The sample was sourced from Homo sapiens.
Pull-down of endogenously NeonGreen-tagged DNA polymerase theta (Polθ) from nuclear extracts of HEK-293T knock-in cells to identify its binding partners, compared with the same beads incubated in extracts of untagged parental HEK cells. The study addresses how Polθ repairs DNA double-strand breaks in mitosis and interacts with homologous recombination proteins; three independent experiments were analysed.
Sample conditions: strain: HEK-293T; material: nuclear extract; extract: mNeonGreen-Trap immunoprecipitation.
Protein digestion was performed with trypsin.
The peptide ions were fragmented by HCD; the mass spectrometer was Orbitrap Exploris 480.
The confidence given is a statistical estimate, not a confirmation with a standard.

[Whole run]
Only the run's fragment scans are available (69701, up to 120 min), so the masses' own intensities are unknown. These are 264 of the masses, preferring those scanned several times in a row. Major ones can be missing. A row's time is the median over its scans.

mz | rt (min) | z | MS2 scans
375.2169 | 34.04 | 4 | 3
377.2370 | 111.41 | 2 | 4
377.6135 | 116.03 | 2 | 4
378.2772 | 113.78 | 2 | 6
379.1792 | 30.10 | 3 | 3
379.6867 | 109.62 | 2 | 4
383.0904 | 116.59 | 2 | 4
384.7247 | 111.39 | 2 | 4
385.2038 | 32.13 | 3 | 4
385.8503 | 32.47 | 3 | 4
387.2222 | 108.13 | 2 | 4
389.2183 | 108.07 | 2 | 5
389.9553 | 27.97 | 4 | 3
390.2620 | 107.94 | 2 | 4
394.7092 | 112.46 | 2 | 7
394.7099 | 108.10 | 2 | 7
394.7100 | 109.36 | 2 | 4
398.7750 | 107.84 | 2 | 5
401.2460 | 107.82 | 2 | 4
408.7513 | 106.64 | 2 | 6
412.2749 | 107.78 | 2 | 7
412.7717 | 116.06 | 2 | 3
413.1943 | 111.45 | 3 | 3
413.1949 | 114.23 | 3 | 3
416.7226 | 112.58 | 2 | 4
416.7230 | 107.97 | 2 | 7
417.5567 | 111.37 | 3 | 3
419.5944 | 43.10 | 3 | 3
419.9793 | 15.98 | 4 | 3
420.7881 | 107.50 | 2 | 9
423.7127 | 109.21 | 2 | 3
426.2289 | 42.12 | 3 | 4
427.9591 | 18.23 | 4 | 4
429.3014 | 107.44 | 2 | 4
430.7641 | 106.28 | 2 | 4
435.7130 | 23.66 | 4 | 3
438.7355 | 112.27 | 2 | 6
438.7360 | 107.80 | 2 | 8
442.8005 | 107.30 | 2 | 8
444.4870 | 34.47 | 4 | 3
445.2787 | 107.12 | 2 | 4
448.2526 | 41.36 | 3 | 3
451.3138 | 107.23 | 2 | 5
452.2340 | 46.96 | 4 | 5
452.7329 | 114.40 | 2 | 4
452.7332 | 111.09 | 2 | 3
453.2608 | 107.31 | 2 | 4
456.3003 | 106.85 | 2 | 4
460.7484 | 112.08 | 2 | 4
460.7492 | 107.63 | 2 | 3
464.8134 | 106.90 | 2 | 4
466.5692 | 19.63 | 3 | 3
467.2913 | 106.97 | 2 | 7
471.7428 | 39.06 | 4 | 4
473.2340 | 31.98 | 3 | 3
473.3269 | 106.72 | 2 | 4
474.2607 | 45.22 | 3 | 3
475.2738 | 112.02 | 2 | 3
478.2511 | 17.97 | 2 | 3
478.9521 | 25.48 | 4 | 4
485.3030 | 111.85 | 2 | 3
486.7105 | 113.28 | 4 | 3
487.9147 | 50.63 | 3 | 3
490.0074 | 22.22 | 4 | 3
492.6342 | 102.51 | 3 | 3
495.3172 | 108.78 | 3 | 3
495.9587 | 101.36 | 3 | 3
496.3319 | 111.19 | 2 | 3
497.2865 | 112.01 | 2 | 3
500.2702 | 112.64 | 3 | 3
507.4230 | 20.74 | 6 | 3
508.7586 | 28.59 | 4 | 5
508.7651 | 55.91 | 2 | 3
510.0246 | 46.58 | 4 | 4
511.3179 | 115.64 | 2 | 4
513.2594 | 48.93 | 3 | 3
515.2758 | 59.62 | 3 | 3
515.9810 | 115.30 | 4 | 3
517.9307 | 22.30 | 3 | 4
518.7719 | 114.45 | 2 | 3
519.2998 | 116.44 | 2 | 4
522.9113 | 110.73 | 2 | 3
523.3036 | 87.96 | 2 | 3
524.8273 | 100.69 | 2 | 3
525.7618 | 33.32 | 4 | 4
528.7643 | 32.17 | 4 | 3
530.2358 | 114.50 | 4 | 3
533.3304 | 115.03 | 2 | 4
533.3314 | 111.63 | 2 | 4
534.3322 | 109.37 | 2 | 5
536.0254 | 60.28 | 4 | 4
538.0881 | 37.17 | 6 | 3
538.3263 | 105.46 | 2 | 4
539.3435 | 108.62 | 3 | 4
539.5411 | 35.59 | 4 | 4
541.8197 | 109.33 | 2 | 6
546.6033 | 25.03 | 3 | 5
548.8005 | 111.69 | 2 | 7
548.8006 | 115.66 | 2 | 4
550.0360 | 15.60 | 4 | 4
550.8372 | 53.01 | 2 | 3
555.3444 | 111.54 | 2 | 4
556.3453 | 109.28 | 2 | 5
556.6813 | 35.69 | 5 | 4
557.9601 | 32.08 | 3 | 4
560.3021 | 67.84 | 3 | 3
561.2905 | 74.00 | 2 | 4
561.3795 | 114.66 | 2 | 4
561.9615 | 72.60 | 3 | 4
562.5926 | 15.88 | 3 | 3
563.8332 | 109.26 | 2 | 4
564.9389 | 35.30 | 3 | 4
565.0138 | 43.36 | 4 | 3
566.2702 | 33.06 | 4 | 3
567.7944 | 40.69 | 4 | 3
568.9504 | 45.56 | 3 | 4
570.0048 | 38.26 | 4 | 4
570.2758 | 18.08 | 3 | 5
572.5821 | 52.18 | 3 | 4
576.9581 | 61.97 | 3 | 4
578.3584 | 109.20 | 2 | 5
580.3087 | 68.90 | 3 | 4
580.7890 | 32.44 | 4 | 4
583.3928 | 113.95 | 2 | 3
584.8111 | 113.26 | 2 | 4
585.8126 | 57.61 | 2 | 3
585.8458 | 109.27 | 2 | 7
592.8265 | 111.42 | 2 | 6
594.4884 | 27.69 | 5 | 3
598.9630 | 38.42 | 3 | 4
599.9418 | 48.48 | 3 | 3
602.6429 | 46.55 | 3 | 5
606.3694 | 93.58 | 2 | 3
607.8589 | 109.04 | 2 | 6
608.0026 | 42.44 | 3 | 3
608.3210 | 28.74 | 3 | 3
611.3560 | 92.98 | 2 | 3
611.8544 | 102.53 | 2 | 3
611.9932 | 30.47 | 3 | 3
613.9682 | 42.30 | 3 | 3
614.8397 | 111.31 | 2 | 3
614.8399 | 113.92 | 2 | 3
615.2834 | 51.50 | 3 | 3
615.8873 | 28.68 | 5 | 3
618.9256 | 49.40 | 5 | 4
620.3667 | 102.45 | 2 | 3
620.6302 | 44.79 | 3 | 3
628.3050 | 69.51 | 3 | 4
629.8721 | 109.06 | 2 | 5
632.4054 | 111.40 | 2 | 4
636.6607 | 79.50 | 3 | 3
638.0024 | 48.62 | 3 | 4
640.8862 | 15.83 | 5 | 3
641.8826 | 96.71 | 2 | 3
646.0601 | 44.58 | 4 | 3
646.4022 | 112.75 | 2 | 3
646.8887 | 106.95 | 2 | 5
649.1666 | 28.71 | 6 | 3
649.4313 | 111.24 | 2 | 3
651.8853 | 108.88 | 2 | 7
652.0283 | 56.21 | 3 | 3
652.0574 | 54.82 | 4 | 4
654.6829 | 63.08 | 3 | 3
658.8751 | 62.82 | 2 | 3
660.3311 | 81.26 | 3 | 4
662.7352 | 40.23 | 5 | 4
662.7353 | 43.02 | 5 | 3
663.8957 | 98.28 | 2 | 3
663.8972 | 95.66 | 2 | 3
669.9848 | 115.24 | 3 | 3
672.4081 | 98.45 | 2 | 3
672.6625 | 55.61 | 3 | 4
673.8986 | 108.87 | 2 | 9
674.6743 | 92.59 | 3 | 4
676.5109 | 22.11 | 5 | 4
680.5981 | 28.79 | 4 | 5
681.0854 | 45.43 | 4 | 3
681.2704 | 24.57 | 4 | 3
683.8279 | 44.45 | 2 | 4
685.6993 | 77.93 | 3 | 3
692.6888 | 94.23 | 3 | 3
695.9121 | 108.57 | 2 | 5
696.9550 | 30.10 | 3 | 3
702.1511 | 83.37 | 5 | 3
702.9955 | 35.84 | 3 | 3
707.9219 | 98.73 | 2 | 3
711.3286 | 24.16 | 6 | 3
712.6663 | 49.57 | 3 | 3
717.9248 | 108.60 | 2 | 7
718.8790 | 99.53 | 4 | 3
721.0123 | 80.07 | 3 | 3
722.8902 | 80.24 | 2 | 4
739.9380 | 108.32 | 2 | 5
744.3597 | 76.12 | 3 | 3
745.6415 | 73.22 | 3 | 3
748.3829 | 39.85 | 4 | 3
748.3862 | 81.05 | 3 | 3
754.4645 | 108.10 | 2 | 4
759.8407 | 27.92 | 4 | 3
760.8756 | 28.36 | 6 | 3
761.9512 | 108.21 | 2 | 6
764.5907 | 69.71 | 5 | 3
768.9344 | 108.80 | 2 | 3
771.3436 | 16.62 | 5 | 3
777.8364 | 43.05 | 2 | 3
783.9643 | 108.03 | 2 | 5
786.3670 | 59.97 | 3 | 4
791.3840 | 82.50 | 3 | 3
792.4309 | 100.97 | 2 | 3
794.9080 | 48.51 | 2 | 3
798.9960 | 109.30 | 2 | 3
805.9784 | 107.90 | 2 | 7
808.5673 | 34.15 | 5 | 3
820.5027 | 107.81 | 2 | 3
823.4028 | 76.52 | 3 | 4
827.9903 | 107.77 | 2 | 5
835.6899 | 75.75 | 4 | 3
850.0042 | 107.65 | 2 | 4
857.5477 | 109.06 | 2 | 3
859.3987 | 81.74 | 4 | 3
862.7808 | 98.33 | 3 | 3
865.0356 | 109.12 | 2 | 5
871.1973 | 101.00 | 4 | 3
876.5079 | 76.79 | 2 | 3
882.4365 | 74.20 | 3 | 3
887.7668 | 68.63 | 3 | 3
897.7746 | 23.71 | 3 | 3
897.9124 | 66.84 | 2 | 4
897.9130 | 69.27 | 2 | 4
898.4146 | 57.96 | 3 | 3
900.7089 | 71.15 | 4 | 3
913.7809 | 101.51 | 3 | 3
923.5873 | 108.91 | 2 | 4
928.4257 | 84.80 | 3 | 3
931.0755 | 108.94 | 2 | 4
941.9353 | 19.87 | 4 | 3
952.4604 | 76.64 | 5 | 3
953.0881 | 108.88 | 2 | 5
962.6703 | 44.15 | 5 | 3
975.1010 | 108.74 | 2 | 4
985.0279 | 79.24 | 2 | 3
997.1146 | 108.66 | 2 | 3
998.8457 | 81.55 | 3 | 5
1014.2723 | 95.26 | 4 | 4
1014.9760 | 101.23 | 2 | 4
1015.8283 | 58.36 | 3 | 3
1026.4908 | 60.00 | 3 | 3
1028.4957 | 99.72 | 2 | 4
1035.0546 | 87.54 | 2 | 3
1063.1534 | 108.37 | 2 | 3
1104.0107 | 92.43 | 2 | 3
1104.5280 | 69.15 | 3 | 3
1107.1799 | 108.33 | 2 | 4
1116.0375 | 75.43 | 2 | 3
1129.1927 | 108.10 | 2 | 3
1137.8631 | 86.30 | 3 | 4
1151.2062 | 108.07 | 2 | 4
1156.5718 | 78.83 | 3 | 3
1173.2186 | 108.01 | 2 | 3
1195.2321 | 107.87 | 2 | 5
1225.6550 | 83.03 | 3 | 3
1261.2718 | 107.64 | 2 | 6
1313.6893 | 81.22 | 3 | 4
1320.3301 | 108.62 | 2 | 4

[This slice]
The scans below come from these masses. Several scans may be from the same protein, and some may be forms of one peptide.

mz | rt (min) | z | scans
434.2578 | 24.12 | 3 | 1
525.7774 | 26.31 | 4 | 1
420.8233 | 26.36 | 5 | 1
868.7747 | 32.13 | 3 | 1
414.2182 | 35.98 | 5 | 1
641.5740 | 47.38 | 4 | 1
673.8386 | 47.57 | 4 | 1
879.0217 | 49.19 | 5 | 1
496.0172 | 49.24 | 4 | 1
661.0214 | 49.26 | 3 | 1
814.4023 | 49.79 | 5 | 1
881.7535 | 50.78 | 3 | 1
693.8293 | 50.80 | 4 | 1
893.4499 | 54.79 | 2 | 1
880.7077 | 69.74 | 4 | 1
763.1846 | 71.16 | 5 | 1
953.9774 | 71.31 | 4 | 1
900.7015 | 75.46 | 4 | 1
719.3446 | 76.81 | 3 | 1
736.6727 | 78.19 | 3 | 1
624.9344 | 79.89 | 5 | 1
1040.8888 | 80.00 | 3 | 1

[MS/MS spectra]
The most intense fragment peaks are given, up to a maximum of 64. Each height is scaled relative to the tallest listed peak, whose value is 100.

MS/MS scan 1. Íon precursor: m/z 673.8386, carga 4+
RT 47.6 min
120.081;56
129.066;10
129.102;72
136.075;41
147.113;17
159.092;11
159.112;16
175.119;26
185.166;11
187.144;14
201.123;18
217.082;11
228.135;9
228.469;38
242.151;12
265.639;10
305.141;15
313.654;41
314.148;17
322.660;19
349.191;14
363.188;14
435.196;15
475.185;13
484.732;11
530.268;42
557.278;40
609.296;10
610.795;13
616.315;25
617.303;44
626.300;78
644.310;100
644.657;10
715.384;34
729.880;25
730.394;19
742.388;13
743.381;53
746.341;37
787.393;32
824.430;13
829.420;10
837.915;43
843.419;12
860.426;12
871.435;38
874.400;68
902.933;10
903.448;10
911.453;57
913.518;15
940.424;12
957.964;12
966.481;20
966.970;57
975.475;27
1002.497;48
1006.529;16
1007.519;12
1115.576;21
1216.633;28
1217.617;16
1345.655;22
Candidate sequences:
- TRGGGQSVQFTDIETLKQESPNGSR, 99%
Protein: Kinesin-like protein KIF23 (KIF23, Q02241)
Assignments: imm F 120.08 | y1 175.12 | TD internal 217.08 | VQ internal 228.14 | y5²⁺ 265.64 | b7-H2O²⁺ 313.65 | b7-NH3²⁺ 314.15 | b7²⁺ 322.66 | b8-H2O²⁺ 363.19 | y5 530.27 | b6 557.28 | a7 616.32 | y6 617.30 | b7-H2O 626.30 | b7 644.31 | a8 715.38 | y13²⁺ 729.88 | b8 743.38 | y7 746.34 | y14²⁺ 787.39 | y15²⁺ 837.92 | b9 871.44 | y8 874.40 | y16-NH3²⁺ 902.93 | y16²⁺ 911.45 | y17-H2O²⁺ 966.48 | y17-NH3²⁺ 966.97 | y17²⁺ 975.48 | y9 1002.50 | y10 1115.58 | y11 1216.63 | y12 1345.66

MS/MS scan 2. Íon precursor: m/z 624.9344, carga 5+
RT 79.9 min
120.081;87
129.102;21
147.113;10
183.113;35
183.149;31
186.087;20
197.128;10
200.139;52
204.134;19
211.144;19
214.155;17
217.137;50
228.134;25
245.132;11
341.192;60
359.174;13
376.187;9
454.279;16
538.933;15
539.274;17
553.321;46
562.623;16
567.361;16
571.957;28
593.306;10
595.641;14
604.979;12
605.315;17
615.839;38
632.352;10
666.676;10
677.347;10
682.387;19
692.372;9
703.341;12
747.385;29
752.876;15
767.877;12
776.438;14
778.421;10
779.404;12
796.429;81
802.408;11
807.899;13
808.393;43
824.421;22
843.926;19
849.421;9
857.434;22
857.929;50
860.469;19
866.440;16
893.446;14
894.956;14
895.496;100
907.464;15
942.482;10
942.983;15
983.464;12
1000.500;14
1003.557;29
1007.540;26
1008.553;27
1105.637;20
Candidate sequences:
- QVFGTHTTQKELFDVVANPLVNDLIHGK, 90%
Protein: Kinesin-like protein KIF23 (KIF23, Q02241)
Assignments: imm F 120.08 | y1-H2O 129.10 | y1 147.11 | PL-CO internal 183.15 | AN internal 186.09 | a2 200.14 | y2 204.13 | PL internal 211.14 | b2 228.13 | y3 341.19 | LFD internal 376.19 | y4 454.28 | y10²⁺ 553.32 | y5 567.36 | b12-NH3²⁺ 677.35 | y6 682.39 | y7-H2O 778.42 | y7-NH3 779.40 | y7 796.43 | b14-H2O²⁺ 807.90 | b14-NH3²⁺ 808.39 | b15-H2O²⁺ 857.43 | b15-NH3²⁺ 857.93 | b15²⁺ 866.44 | y8 895.50 | b16-NH3²⁺ 907.46 | b17-H2O²⁺ 942.48 | b17-NH3²⁺ 942.98 | b9-NH3 983.46 | y10 1105.64

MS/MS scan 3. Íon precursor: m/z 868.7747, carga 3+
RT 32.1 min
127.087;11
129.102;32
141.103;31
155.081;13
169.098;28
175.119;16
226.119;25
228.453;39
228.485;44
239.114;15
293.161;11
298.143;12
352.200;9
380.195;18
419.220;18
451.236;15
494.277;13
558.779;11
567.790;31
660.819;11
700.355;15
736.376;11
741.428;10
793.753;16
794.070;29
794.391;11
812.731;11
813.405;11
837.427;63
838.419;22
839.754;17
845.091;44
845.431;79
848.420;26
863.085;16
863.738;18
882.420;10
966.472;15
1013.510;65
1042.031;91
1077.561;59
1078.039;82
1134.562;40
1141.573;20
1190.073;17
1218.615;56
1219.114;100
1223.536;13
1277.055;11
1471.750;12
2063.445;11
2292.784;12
Candidate sequences:
- APGPQAGPGPGVRDAAAPAEPQAQHTR, 90%
Protein: Wolframin (WFS1, O76024)
Assignments: PG-CO internal 127.09 | a2 141.10 | PG internal 155.08 | b2 169.10 | y1 175.12 | b3 226.12 | HT internal 239.11 | PAE internal 298.14 | PGPQ internal 380.20 | y7²⁺ 419.22 | b5 451.24 | y10-H2O²⁺ 558.78 | y10²⁺ 567.79 | b16²⁺ 700.36 | b10-NH3 813.41 | y7 837.43 | y26³⁺ 845.09 | y26³⁺ iso1 845.43 | precursor-NH3³⁺ 863.09 | y8 966.47 | y20²⁺ 1013.51 | y21²⁺ 1042.03 | y22²⁺ 1077.56 | y10 1134.56 | y23²⁺ 1141.57 | y25²⁺ 1218.62 | y25²⁺ iso1 1219.11

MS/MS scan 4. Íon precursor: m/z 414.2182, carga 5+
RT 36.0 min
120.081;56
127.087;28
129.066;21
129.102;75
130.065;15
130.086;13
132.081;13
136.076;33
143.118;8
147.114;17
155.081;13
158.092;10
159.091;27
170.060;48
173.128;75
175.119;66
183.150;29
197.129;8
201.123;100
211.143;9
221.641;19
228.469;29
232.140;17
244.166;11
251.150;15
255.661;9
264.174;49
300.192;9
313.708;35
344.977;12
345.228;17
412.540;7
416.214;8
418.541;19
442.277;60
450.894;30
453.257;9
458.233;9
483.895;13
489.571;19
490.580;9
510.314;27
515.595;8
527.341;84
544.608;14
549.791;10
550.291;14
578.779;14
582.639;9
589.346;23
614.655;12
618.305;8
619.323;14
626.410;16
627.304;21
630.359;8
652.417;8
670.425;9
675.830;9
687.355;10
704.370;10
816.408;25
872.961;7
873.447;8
Candidate sequences:
- AGPPLSNGHRPAAHDFPLGR, 99%
Protein: Krueppel-like factor 4 (KLF4, O43474)
Assignments: imm F 120.08 | b2 129.07 | y1-NH3 158.09 | y1 175.12 | y4²⁺ 221.64 | y2 232.14 | y3 345.23 | b9²⁺ 416.21 | y4 442.28 | y14³⁺ 515.60 | y15³⁺ 544.61 | y5 589.35 | y17³⁺ 614.66 | b7-H2O 619.32 | y12²⁺ 687.36 | y6 704.37 | y15²⁺ 816.41 | y16²⁺ 872.96

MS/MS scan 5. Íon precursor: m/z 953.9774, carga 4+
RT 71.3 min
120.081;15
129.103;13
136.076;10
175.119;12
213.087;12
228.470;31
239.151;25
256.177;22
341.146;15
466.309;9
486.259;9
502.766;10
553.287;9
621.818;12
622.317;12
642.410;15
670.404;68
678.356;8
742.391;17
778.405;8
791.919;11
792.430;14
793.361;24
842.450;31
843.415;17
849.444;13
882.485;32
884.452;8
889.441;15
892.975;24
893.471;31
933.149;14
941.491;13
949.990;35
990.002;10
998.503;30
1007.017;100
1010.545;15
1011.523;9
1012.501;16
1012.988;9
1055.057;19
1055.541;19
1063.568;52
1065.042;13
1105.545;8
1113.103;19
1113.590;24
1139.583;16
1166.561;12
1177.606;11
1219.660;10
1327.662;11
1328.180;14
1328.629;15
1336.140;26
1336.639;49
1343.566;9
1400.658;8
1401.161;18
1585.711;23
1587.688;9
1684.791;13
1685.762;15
Candidate sequences:
- VRPLGFPDQECCIEVINNTTVQLHTPEGYRLNR at M+1, 55%
- VRPLGFPDQECCIEVIN[Deamidated]NTTVQLHTPEGYRLNR, 25%
- VRPLGFPDQ[Deamidated]ECCIEVINNTTVQLHTPEGYRLNR, 15%
The extra dalton could be deamidation or an isotope peak.
Protein: Kinesin-like protein KIF23 (KIF23, Q02241)
Assignments under the best match: b2-NH3²⁺ 120.08 | imm Y 136.08 | y1 175.12 | PD internal 213.09 | b2-NH3 239.15 | b2 256.18 | PDQ internal 341.15 | b4 466.31 | y8²⁺ 502.77 | y9²⁺ 553.29 | y10²⁺ 621.82 | y10²⁺ iso1 622.32 | a6 642.41 | b6 670.40 | y11²⁺ 678.36 | y12²⁺ 742.39 | y13²⁺ 791.92 | y14²⁺ 842.45 | b8 882.49 | y15-NH3²⁺ 884.45 | y15²⁺ 892.98 | y15²⁺ iso1 893.47 | y16-NH3²⁺ 941.49 | y16²⁺ 949.99 | y17-NH3²⁺ 998.50 | y17²⁺ 1007.02 | b9 1010.55 | y18-NH3²⁺ 1055.06 | y18²⁺ 1063.57 | y19²⁺ 1113.10 | b10 1139.58 | y20²⁺ 1177.61 | y23-H2O²⁺ 1328.18 | y23-NH3²⁺ 1328.63

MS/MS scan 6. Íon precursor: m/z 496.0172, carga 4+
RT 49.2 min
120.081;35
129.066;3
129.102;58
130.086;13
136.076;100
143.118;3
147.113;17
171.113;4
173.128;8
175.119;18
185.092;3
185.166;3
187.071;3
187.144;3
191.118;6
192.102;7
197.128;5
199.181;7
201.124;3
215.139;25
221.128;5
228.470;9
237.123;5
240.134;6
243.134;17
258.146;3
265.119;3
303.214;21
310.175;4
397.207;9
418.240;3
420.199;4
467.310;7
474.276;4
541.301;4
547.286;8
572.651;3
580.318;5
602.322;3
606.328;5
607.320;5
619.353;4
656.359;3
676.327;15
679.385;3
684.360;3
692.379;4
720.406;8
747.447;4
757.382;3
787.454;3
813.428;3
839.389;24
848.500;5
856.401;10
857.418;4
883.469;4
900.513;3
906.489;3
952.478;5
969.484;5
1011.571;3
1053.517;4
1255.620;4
Candidate sequences:
- IEILEKTTTIYEEDKR, 99%
Protein: Kinesin-like protein KIF23 (KIF23, Q02241)
Assignments: imm Y 136.08 | y1 175.12 | a2 215.14 | EK-H2O internal 240.13 | b2 243.13 | EK internal 258.15 | y2 303.21 | y3 418.24 | y6²⁺ 420.20 | y4 547.29 | y14³⁺ 580.32 | y5 676.33 | y13²⁺ 813.43 | y6 839.39 | y7 952.48 | b9-H2O 1011.57 | y8 1053.52 | y10 1255.62

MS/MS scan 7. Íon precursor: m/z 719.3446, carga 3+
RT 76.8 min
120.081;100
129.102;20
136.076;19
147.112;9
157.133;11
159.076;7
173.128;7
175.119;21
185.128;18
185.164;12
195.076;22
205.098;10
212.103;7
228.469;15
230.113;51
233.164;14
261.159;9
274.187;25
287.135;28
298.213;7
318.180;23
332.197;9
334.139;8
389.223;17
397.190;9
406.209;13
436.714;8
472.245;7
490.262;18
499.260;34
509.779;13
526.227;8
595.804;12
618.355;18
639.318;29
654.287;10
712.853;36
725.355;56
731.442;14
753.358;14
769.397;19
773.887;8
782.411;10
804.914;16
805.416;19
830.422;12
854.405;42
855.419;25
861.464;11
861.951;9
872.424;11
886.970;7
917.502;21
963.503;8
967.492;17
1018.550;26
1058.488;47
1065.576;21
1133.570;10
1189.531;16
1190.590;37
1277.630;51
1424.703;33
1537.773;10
Candidate sequences:
- RQVDPEFADMITVQEFCK, 99%
Protein: Kinesin-like protein KIF23 (KIF23, Q02241)
Assignments: imm F 120.08 | y1-H2O 129.10 | y1 147.11 | FAD internal 334.14 | y3 397.19 | b7²⁺ 436.71 | b4 499.26 | y4 526.23 | y5 654.29 | b6 725.36 | y6 753.36 | y7 854.41 | b7 872.42 | y8 967.49 | b9 1058.49 | b10 1189.53
Apparently also in the isolation window: TQGFLALFSGDTGEIKSEVR (3+), giving y1 175.12 | b2 230.11 | y2 274.19 | b3 287.14 | y4 490.26 | y5 618.36 | y6 731.44 | y8 917.50 | y9 1018.55 | y10 1133.57 | y12 1277.63 | y13 1424.70 | y14 1537.77

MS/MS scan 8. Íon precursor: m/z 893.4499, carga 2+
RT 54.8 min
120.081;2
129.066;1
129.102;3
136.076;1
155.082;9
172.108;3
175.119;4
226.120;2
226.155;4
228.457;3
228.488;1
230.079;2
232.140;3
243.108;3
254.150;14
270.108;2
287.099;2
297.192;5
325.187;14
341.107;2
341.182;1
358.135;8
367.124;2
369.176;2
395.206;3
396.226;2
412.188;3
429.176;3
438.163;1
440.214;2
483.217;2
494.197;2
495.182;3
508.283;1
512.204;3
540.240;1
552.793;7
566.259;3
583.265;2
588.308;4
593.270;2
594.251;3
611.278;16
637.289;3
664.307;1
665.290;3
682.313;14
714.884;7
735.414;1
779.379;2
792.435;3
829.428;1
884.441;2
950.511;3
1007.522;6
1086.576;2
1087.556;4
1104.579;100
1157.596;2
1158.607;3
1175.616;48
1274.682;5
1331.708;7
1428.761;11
Candidate sequences:
- AGNDPGVAPGGTGGGLLYGR, 99%
Protein: Krueppel-like factor 4 (KLF4, O43474)
Assignments: b2 129.07 | imm Y 136.08 | PG internal 155.08 | y1 175.12 | APG internal 226.12 | ND internal 230.08 | y2 232.14 | b3 243.11 | PGV internal 254.15 | DPG internal 270.11 | GND internal 287.10 | PGVA internal 325.19 | b4-NH3 341.11 | b4 358.14 | DPGV internal 369.18 | y3 395.21 | b5-NH3 438.16 | b6-H2O 494.20 | b6-NH3 495.18 | y4 508.28 | b6 512.20 | y12²⁺ 552.79 | y13²⁺ 588.31 | b7-H2O 593.27 | b7-NH3 594.25 | b7 611.28 | b8-H2O 664.31 | b8-NH3 665.29 | b8 682.31 | y16²⁺ 714.88 | y7 735.41 | y8 792.44 | y18²⁺ 829.43 | precursor-H2O²⁺ 884.44 | y10 950.51 | y11 1007.52 | y12-H2O 1086.58 | y12-NH3 1087.56 | y12 1104.58 | y13-H2O 1157.60 | y13-H2O iso1 1158.61 | y13 1175.62 | y14 1274.68 | y15 1331.71 | y16 1428.76

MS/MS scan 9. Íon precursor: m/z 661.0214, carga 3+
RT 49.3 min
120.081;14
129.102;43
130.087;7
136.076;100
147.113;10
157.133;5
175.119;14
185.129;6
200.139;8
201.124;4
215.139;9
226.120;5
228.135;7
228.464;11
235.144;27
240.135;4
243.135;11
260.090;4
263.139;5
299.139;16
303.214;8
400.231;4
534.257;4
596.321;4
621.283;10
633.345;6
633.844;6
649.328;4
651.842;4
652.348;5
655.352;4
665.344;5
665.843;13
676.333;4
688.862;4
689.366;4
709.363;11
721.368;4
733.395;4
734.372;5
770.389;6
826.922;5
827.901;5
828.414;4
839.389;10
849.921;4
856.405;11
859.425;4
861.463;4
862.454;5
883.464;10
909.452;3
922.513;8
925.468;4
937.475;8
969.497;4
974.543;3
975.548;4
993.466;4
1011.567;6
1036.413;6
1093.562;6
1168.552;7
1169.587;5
Same neutral mass as scan 6, in a different charge state and at about the same time. Shared peaks include scan 6's b2, y1, y2, y5 and y6.
Candidate sequences:
- IEILEKTTTIYEEDKR, 90%
Protein: Kinesin-like protein KIF23 (KIF23, Q02241)
Assignments: imm Y 136.08 | y1 175.12 | a2 215.14 | b2 243.14 | y2 303.21 | y3-H2O 400.23 | precursor-NH3³⁺ 655.35 | y5 676.33 | y6 839.39 | b9-H2O 1011.57

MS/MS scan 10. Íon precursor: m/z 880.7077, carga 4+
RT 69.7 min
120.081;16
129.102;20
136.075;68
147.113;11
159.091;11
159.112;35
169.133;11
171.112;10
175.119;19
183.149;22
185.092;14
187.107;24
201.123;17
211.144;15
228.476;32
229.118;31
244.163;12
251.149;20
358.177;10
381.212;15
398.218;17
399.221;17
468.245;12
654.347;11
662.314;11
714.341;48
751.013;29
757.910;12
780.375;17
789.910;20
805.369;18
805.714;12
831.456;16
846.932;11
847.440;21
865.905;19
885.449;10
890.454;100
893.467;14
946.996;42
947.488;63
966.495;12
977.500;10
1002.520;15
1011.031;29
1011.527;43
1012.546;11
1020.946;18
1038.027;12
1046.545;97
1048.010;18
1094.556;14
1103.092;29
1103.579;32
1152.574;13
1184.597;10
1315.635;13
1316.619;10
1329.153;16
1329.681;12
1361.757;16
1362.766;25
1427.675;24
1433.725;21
Candidate sequences:
- SVSPSPVPLSSNYIAQISNGQQLMSQPQLHRR, 90%
Protein: Kinesin-like protein KIF23 (KIF23, Q02241)
Assignments: imm Y 136.08 | a2 159.11 | y1 175.12 | PL-CO internal 183.15 | SP internal 185.09 | b2 187.11 | LS internal 201.12 | PL internal 211.14 | LH internal 251.15 | PSPV internal 381.21 | b7 654.35 | PLSSNY internal 662.31 | y13²⁺ 789.91 | y14²⁺ 846.93 | y14²⁺ iso1 847.44 | y15²⁺ 890.45 | y16²⁺ 947.00 | y17-NH3²⁺ 1002.52 | y17²⁺ 1011.03 | y17²⁺ iso1 1011.53 | y18-NH3²⁺ 1038.03 | y18²⁺ 1046.55 | y19-NH3²⁺ 1094.56 | y19²⁺ 1103.09 | b12 1152.57 | y20²⁺ 1184.60 | b13 1315.64 | y25²⁺ 1433.73

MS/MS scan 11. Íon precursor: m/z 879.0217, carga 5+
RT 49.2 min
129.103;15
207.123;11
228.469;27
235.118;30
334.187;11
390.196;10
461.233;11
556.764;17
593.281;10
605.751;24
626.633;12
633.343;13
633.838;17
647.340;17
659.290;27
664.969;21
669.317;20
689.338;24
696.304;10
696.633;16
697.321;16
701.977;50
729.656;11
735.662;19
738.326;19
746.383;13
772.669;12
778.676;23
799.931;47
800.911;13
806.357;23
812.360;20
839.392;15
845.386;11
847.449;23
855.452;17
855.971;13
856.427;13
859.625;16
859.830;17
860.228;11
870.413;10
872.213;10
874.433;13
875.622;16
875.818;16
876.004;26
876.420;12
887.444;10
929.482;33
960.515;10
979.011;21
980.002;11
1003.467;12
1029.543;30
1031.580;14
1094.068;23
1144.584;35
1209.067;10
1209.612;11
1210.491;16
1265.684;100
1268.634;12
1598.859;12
Candidate sequences:
- S[Phospho]RSAGDRWVDHKPASNMQTETVMQPHVPHAITVSVANEK, 45%
- SRS[Phospho]AGDRWVDHKPASNMQTETVMQPHVPHAITVSVANEK, 40%
Too few site-determining ions to place the modification firmly.
Protein: Kinesin-like protein KIF23 (KIF23, Q02241)
Assignments under the best match: y1-H2O 129.10 | PH-CO internal 207.12 | PH internal 235.12 | PHV internal 334.19 | y3 390.20 | y4 461.23 | b10-H3PO4²⁺ 556.76 | b10²⁺ 605.75 | y12²⁺ 633.34 | y6 647.34 | b17³⁺ 659.29 | b12-H3PO4²⁺ 689.34 | b18³⁺ 701.98 | b19³⁺ 735.66 | b12²⁺ 738.33 | b20³⁺ 778.68 | y15²⁺ 799.93 | b21³⁺ 812.36 | b22³⁺ 845.39 | y8 847.45 | y16-NH3²⁺ 855.45 | precursor-NH3⁵⁺ 875.62 | precursor-NH3⁵⁺ iso1 875.82 | y17²⁺ 929.48 | y18²⁺ 979.01 | b18-H3PO4²⁺ 1003.47 | y19²⁺ 1029.54 | y10 1031.58 | y20²⁺ 1094.07 | y21²⁺ 1144.58 | b10 1210.49 | y12 1265.68 | y15 1598.86

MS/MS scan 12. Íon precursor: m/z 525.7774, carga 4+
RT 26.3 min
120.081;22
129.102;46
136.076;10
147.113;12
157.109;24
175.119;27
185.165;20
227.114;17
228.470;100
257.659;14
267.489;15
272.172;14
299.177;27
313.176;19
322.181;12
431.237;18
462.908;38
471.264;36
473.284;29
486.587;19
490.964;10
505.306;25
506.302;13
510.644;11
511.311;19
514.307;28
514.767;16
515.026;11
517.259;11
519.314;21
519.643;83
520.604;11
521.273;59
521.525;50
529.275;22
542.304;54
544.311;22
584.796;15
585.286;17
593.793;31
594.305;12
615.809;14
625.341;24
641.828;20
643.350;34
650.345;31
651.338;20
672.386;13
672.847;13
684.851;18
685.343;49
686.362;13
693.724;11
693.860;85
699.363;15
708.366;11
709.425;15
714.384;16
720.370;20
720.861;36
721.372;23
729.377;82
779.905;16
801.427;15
Candidate sequences:
- SRLNATASLEQERSERPR, 99%
Protein: Wolframin (WFS1, O76024)
Assignments: y1-H2O 157.11 | y1 175.12 | b2-NH3 227.11 | y6³⁺ 267.49 | y2 272.17 | b6-H2O²⁺ 313.18 | b6²⁺ 322.18 | y11³⁺ 462.91 | b4 471.26 | y12³⁺ 486.59 | a5 514.31 | precursor-H2O⁴⁺ 521.27 | precursor-NH3⁴⁺ 521.53 | y8²⁺ 529.28 | b5 542.30 | y9-H2O²⁺ 584.80 | y9-NH3²⁺ 585.29 | y9²⁺ 593.79 | b6-H2O 625.34 | b12-H2O²⁺ 641.83 | b6 643.35 | y10²⁺ 650.35 | y11-H2O²⁺ 684.85 | y11-NH3²⁺ 685.34 | y11²⁺ 693.86 | b7 714.38 | b13-NH3²⁺ 720.37 | y12-NH3²⁺ 720.86 | y12²⁺ 729.38 | y13²⁺ 779.91 | b8 801.43

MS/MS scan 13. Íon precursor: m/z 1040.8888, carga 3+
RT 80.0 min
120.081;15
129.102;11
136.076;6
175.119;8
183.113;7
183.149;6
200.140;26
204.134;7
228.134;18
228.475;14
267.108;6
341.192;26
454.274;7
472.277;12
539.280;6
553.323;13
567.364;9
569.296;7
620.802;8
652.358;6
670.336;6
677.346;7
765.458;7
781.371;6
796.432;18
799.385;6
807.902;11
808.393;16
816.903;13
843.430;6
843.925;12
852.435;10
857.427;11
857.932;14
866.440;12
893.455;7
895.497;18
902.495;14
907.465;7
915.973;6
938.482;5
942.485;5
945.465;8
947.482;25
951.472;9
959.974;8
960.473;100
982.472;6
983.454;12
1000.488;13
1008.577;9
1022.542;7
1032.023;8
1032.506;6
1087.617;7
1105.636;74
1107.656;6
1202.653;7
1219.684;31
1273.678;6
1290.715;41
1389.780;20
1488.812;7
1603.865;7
Same neutral mass as scan 2, at another charge and at about the same time. Shared peaks include scan 2's y2, y3, y4, y5, y7, y8, y10 and y10²⁺.
Candidate sequences:
- QVFGTHTTQKELFDVVANPLVNDLIHGK, 99%
Protein: Kinesin-like protein KIF23 (KIF23, Q02241)
Assignments: imm F 120.08 | y1-H2O 129.10 | a2 200.14 | y2 204.13 | b2 228.13 | y3 341.19 | y4 454.27 | PLVND internal 539.28 | y10²⁺ 553.32 | y5 567.36 | b11-NH3²⁺ 620.80 | b6 670.34 | b12-NH3²⁺ 677.35 | y7 796.43 | b14-H2O²⁺ 807.90 | b14-NH3²⁺ 808.39 | b14²⁺ 816.90 | b15-H2O²⁺ 857.43 | b15-NH3²⁺ 857.93 | b15²⁺ 866.44 | y8 895.50 | b16-NH3²⁺ 907.47 | b16²⁺ 915.97 | b17-H2O²⁺ 942.49 | b9-H2O 982.47 | b9-NH3 983.45 | b9 1000.49 | y9 1008.58 | y10-H2O 1087.62 | y10 1105.64 | y11-NH3 1202.65 | y11 1219.68 | y12-NH3 1273.68 | y12 1290.72 | y13 1389.78 | y15 1603.87

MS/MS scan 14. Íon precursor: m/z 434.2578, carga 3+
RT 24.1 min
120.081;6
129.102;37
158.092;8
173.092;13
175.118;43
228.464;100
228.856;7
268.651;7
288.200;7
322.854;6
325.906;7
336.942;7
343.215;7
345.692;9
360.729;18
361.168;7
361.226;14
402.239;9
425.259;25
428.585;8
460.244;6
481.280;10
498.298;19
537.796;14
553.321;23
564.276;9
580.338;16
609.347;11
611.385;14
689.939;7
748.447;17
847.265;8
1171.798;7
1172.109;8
Candidate sequences:
- LIRDLHQHLR, 99%
Protein: Vacuolar ATPase assembly protein VMA12 (VMA12, Q8N511)
Assignments: y1-NH3 158.09 | y1 175.12 | y4-NH3²⁺ 268.65 | y2 288.20 | y5²⁺ 345.69 | y6²⁺ 402.24 | y3 425.26 | precursor-NH3³⁺ 428.59 | b4-NH3 481.28 | b4 498.30 | y8²⁺ 537.80 | y4 553.32 | b5 611.39 | b6 748.45

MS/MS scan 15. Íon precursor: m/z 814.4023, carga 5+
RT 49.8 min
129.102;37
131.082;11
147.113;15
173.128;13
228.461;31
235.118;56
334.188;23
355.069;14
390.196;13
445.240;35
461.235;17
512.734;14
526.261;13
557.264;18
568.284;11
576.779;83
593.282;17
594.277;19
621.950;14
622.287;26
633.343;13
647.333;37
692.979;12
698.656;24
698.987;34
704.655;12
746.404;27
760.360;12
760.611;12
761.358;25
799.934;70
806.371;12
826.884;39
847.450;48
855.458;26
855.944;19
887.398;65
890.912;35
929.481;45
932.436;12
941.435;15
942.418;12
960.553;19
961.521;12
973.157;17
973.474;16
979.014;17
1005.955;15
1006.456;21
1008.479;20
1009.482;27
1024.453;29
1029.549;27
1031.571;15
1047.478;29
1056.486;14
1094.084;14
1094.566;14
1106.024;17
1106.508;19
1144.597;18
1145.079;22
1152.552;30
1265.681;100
Candidate sequences:
- SAGDRWVDHKPASNMQTETVMQPHVPHAITVSVANEK, 99%
Protein: Kinesin-like protein KIF23 (KIF23, Q02241)
Assignments: y1-H2O 129.10 | a2 131.08 | y1 147.11 | PH internal 235.12 | PHV internal 334.19 | y3 390.20 | y4 461.24 | b9²⁺ 512.73 | b10²⁺ 576.78 | b16³⁺ 594.28 | y12²⁺ 633.34 | y6 647.33 | b19³⁺ 704.66 | y7 746.40 | b14²⁺ 761.36 | y15²⁺ 799.93 | b15²⁺ 826.88 | y8 847.45 | y16-NH3²⁺ 855.46 | b8 887.40 | b16²⁺ 890.91 | y17²⁺ 929.48 | b17-H2O²⁺ 932.44 | b17²⁺ 941.44 | y18²⁺ 979.01 | b18²⁺ 1005.96 | b9-H2O 1006.46 | b9 1024.45 | y19²⁺ 1029.55 | y10 1031.57 | b19-H2O²⁺ 1047.48 | b19²⁺ 1056.49 | b20²⁺ 1106.02 | y21²⁺ 1144.60 | b10 1152.55 | y12 1265.68

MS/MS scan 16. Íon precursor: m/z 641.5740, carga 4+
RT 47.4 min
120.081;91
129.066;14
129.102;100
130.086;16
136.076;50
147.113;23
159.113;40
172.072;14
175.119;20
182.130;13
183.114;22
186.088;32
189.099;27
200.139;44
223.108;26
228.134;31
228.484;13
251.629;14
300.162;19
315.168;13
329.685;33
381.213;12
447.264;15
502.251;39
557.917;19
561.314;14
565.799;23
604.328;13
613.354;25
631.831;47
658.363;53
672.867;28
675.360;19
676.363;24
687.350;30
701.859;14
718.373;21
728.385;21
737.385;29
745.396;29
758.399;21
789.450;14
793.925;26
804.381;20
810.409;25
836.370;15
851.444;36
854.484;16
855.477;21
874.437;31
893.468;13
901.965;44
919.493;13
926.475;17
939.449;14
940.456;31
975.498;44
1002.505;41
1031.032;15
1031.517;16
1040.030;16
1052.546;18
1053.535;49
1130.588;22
Candidate sequences:
- GGGQSVQFTDIETLKQESPNGSRK, 99%
Protein: Kinesin-like protein KIF23 (KIF23, Q02241)
Assignments: imm F 120.08 | y1-H2O 129.10 | y1-NH3 130.09 | y1 147.11 | b3 172.07 | QSV internal 315.17 | y6²⁺ 329.69 | y4 447.26 | y5 561.31 | y10²⁺ 565.80 | y6 658.36 | y12²⁺ 672.87 | y13-H2O²⁺ 728.39 | y13²⁺ 737.39 | y7 745.40 | y14²⁺ 793.93 | y15²⁺ 851.44 | y8 874.44 | y16²⁺ 901.97 | y17²⁺ 975.50 | y9 1002.51 | y10 1130.59

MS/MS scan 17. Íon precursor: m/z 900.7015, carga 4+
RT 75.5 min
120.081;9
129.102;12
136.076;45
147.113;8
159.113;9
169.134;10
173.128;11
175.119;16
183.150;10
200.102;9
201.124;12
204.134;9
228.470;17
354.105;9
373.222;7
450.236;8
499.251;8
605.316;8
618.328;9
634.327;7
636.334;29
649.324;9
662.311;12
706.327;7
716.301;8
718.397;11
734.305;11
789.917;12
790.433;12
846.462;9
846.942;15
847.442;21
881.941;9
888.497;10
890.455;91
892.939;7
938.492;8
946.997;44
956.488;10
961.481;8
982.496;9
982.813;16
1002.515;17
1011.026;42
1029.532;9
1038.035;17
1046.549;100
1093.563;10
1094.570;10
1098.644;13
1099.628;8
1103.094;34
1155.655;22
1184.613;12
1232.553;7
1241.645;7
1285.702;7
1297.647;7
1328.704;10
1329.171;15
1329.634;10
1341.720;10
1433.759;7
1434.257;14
Relative to scan 10, this peptide measures about 79.98 Da heavier. The peaks in common include that scan's y13²⁺, y14²⁺, y15²⁺, y16²⁺, y17²⁺, y18²⁺, y19²⁺ and y20²⁺. Shifted by that mass: that scan's b7 to 734.31, b12 to 1232.55.
Candidate sequences:
- SVS[Phospho]PSPVPLSSNYIAQISNGQQLMSQPQLHRR, 65%
- S[Phospho]VSPSPVPLSSNYIAQISNGQQLMSQPQLHRR, 10%
- SVSPS[Phospho]PVPLSSNYIAQISNGQQLMSQPQLHRR, 10%
Too few site-determining ions to place the modification firmly.
Protein: Kinesin-like protein KIF23 (KIF23, Q02241)
Assignments under the best match: imm Y 136.08 | a2 159.11 | LS-CO internal 173.13 | y1 175.12 | AQ internal 200.10 | LS internal 201.12 | b3 354.11 | PLSSN internal 499.25 | b7-H3PO4 636.33 | PLSSNY internal 662.31 | b7-H2O 716.30 | b7 734.31 | y13²⁺ 789.92 | b9-H3PO4 846.46 | y14²⁺ 846.94 | y14²⁺ iso1 847.44 | y15-NH3²⁺ 881.94 | y15²⁺ 890.46 | y16-NH3²⁺ 938.49 | y16²⁺ 947.00 | y17-NH3²⁺ 1002.52 | y17²⁺ 1011.03 | y18-NH3²⁺ 1038.04 | y18²⁺ 1046.55 | y19-NH3²⁺ 1094.57 | y19²⁺ 1103.09 | y20²⁺ 1184.61 | b12 1232.55 | y21²⁺ 1241.65 | b13-H3PO4 1297.65 | y25²⁺ 1433.76 | y25²⁺ iso1 1434.26

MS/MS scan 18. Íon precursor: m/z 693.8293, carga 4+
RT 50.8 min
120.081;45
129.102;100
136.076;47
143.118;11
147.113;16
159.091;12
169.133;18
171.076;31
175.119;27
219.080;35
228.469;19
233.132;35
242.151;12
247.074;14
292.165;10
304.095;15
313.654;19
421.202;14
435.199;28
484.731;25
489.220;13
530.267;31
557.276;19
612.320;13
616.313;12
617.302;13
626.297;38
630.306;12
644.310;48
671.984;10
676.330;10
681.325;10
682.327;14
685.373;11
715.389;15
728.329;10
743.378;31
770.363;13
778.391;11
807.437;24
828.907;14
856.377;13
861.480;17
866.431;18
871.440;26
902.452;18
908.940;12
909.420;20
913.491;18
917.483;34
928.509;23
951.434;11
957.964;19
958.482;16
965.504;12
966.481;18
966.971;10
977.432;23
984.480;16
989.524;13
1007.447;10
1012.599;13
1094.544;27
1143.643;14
Against scan 1, the neutral mass is about 79.96 Da heavier. Shared peaks include that scan's b6, b7, b8, b9, y1 and y5. Shifted by that mass, divided by the ion's charge: that scan's y16²⁺ to 951.43.
Candidate sequences:
- TRGGGQSVQFTDIETLKQES[Phospho]PNGSR, 75%
Protein: Kinesin-like protein KIF23 (KIF23, Q02241), if the peptide is right
Assignments: imm F 120.08 | y1 175.12 | b7-H2O²⁺ 313.65 | y5 530.27 | b6 557.28 | a7 616.31 | b7-H2O 626.30 | b7 644.31 | y7-H3PO4 728.33 | b8 743.38 | y14-H3PO4²⁺ 778.39 | y15-H3PO4²⁺ 828.91 | b9 871.44 | y16-H3PO4²⁺ 902.45 | y16²⁺ 951.43 | y17-H3PO4²⁺ 966.48 | y9-H3PO4 984.48

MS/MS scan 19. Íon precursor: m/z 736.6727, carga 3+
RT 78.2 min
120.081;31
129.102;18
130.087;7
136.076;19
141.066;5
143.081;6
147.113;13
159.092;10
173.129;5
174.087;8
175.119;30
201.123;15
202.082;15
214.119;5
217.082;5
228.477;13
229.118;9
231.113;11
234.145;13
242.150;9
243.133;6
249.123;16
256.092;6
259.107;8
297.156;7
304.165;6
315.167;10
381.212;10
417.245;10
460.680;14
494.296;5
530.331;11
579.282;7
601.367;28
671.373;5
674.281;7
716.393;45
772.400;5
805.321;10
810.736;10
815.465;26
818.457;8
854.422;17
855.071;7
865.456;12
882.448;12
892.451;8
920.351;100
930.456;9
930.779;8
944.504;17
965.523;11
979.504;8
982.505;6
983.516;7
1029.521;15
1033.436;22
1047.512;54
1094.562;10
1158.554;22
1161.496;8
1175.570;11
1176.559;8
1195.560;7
Candidate sequences:
- SNDRNSMDIQCEVDALLER, 99%
Protein: Kinesin-like protein KIF23 (KIF23, Q02241)
Assignments: a2 174.09 | y1 175.12 | DI-CO internal 201.12 | b2 202.08 | DI internal 229.12 | IQ internal 242.15 | LE internal 243.13 | y2 304.17 | y3 417.25 | b8²⁺ 460.68 | y4 530.33 | y10-H2O²⁺ 579.28 | y5 601.37 | b6 674.28 | y6 716.39 | b7 805.32 | y7 815.47 | b8 920.35 | y8 944.50 | b9 1033.44 | y9 1047.51 | y10-NH3 1158.55 | b10 1161.50 | y10 1175.57
Apparently also in the isolation window: EFDTNGWQLFSK (2+), giving y1 147.11 | y2 234.15 | y3 381.21 | y4 494.30 | y7 865.46 | y8 979.50

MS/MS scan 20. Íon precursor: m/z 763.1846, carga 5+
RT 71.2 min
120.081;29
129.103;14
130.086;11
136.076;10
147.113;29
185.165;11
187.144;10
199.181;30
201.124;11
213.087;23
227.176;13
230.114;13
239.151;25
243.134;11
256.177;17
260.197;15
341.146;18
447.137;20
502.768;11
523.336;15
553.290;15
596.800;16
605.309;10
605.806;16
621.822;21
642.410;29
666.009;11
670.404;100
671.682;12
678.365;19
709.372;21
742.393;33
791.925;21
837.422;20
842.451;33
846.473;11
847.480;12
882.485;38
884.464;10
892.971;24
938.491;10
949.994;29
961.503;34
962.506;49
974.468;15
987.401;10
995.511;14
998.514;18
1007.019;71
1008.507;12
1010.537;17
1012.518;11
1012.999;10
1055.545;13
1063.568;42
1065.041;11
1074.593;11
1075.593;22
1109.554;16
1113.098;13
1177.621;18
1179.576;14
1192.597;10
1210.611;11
Candidate sequences:
- VRPLGFPDQECCIEVINNTTVQLHTPEGYRLNR, 99%
Protein: Kinesin-like protein KIF23 (KIF23, Q02241)
Assignments: b2-NH3²⁺ 120.08 | imm Y 136.08 | TV internal 201.12 | PD internal 213.09 | b2-NH3 239.15 | IE internal 243.13 | b2 256.18 | PDQ internal 341.15 | y8²⁺ 502.77 | b5 523.34 | y9²⁺ 553.29 | y10²⁺ 621.82 | a6 642.41 | b6 670.40 | y17³⁺ 671.68 | y11²⁺ 678.37 | y18³⁺ 709.37 | y12²⁺ 742.39 | y13²⁺ 791.93 | y14²⁺ 842.45 | b8 882.49 | y15-NH3²⁺ 884.46 | y15²⁺ 892.97 | y16²⁺ 949.99 | y17-NH3²⁺ 998.51 | y17²⁺ 1007.02 | b9 1010.54 | y18²⁺ 1063.57 | y19²⁺ 1113.10 | y20²⁺ 1177.62

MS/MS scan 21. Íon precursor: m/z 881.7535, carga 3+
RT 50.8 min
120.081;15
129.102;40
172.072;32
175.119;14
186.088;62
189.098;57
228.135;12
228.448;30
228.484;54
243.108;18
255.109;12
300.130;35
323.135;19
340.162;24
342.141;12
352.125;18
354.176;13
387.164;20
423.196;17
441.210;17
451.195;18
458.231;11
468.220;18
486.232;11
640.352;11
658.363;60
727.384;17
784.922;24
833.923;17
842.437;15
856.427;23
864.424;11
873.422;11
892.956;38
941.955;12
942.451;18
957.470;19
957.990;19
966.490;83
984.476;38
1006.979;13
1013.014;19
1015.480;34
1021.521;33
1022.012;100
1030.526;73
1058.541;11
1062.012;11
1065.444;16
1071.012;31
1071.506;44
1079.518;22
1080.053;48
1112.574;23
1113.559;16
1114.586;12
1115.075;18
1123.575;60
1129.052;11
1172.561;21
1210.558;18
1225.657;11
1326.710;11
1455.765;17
Compared with scan 16, the neutral mass is about 79.97 Da heavier. Shared peaks include that scan's b3 and y6. Moved by the same mass, divided by the ion's charge: that scan's y10 to 1210.56, y14²⁺ to 833.92, y16²⁺ to 941.96, y17²⁺ to 1015.48.
Candidate sequences:
- GGGQSVQFTDIETLKQES[Phospho]PNGSRK, 98%
Protein: Kinesin-like protein KIF23 (KIF23, Q02241)
Assignments: imm F 120.08 | y1-H2O 129.10 | b3 172.07 | GQ internal 186.09 | VQ internal 228.14 | GGQ internal 243.11 | b4 300.13 | b5 387.16 | b6-H2O 468.22 | b6 486.23 | y6-H2O 640.35 | y6 658.36 | y7-H3PO4 727.38 | y14-H3PO4²⁺ 784.92 | y14²⁺ 833.92 | y15-H3PO4²⁺ 842.44 | y8-H3PO4 856.43 | y16-H3PO4²⁺ 892.96 | y16²⁺ 941.96 | y16²⁺ iso1 942.45 | y17-H3PO4²⁺ 966.49 | y9-H3PO4 984.48 | y17-NH3²⁺ 1006.98 | y17²⁺ 1015.48 | y18-H3PO4²⁺ 1030.53 | y9-NH3 1065.44 | y18-NH3²⁺ 1071.01 | y18-NH3²⁺ iso1 1071.51 | y18²⁺ 1079.52 | y19-H3PO4²⁺ 1080.05 | y10-H3PO4 1112.57 | y20-H3PO4²⁺ 1123.58 | y19²⁺ 1129.05 | y20²⁺ 1172.56 | y10 1210.56 | y11-H3PO4 1225.66 | y12-H3PO4 1326.71 | y13-H3PO4 1455.77

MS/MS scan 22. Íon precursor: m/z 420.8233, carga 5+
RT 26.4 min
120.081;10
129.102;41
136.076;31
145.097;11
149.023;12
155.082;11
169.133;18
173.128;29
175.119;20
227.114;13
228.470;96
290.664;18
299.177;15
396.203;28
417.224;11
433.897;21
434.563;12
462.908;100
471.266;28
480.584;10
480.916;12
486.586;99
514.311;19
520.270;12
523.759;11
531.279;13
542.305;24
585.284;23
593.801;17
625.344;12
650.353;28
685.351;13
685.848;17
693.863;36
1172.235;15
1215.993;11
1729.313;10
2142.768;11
The same neutral mass as scan 12, in a different charge state and at about the same time. The peaks in common include that scan's b4, b5, y1, y9²⁺, y11²⁺, y11³⁺ and y12³⁺.
Candidate sequences:
- SRLNATASLEQERSERPR, 90%
Protein: Wolframin (WFS1, O76024)
Assignments: y1 175.12 | b2-NH3 227.11 | y9³⁺ 396.20 | precursor-H2O⁵⁺ 417.22 | y10³⁺ 433.90 | y11³⁺ 462.91 | b4 471.27 | y12³⁺ 486.59 | a5 514.31 | y13³⁺ 520.27 | b5 542.31 | y9-NH3²⁺ 585.28 | y9²⁺ 593.80 | b6-H2O 625.34 | y11-NH3²⁺ 685.35 | y11-NH3²⁺ iso1 685.85 | y11²⁺ 693.86

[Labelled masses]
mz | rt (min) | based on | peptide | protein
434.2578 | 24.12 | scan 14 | LIRDLHQHLR | VMA12
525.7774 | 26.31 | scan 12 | SRLNATASLEQERSERPR | WFS1
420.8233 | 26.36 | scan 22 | SRLNATASLEQERSERPR | WFS1
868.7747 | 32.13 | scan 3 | APGPQAGPGPGVRDAAAPAEPQAQHTR | WFS1
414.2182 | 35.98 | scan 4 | AGPPLSNGHRPAAHDFPLGR | KLF4
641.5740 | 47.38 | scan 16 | GGGQSVQFTDIETLKQESPNGSRK | KIF23
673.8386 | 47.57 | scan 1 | TRGGGQSVQFTDIETLKQESPNGSR | KIF23
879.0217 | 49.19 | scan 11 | S[Phospho]RSAGDRWVDHKPASNMQTETVMQPHVPHAITVSVANEK (site uncertain) | KIF23
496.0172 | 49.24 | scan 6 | IEILEKTTTIYEEDKR | KIF23
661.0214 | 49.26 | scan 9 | IEILEKTTTIYEEDKR | KIF23
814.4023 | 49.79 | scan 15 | SAGDRWVDHKPASNMQTETVMQPHVPHAITVSVANEK | KIF23
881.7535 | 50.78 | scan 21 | GGGQSVQFTDIETLKQES[Phospho]PNGSRK | KIF23
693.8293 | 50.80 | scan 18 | TRGGGQSVQFTDIETLKQES[Phospho]PNGSR (uncertain) | KIF23, if the peptide is right
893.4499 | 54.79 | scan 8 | AGNDPGVAPGGTGGGLLYGR | KLF4
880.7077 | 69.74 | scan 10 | SVSPSPVPLSSNYIAQISNGQQLMSQPQLHRR | KIF23
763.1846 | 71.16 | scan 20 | VRPLGFPDQECCIEVINNTTVQLHTPEGYRLNR | KIF23
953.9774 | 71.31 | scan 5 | VRPLGFPDQECCIEVINNTTVQLHTPEGYRLNR at M+1 (uncertain) | KIF23
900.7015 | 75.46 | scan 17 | SVS[Phospho]PSPVPLSSNYIAQISNGQQLMSQPQLHRR (site uncertain) | KIF23
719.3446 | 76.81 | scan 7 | RQVDPEFADMITVQEFCK | KIF23
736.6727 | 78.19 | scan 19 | SNDRNSMDIQCEVDALLER | KIF23
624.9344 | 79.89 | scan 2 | QVFGTHTTQKELFDVVANPLVNDLIHGK | KIF23
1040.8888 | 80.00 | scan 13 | QVFGTHTTQKELFDVVANPLVNDLIHGK | KIF23

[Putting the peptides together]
- Scans 1, 2, 5, 6, 7, 9, 10, 11, 13, 15, 16, 17, 19, 20 and 21: 10 peptides of Kinesin-like protein KIF23 (KIF23, Q02241). These scans cover residues 32-64, 77-104, 155-173, 189-206, 572-587, 682-713, 812-850 and 883-908 of its 960 residues. Scan 18 may belong here too.
- Scans 3, 12 and 22: 2 peptides of Wolframin (WFS1, O76024). These scans cover residues 25-69 of its 890 residues.
- Scans 4 and 8: 2 peptides of Krueppel-like factor 4 (KLF4, O43474). These scans cover residues 156-175 and 290-309 of its 513 residues.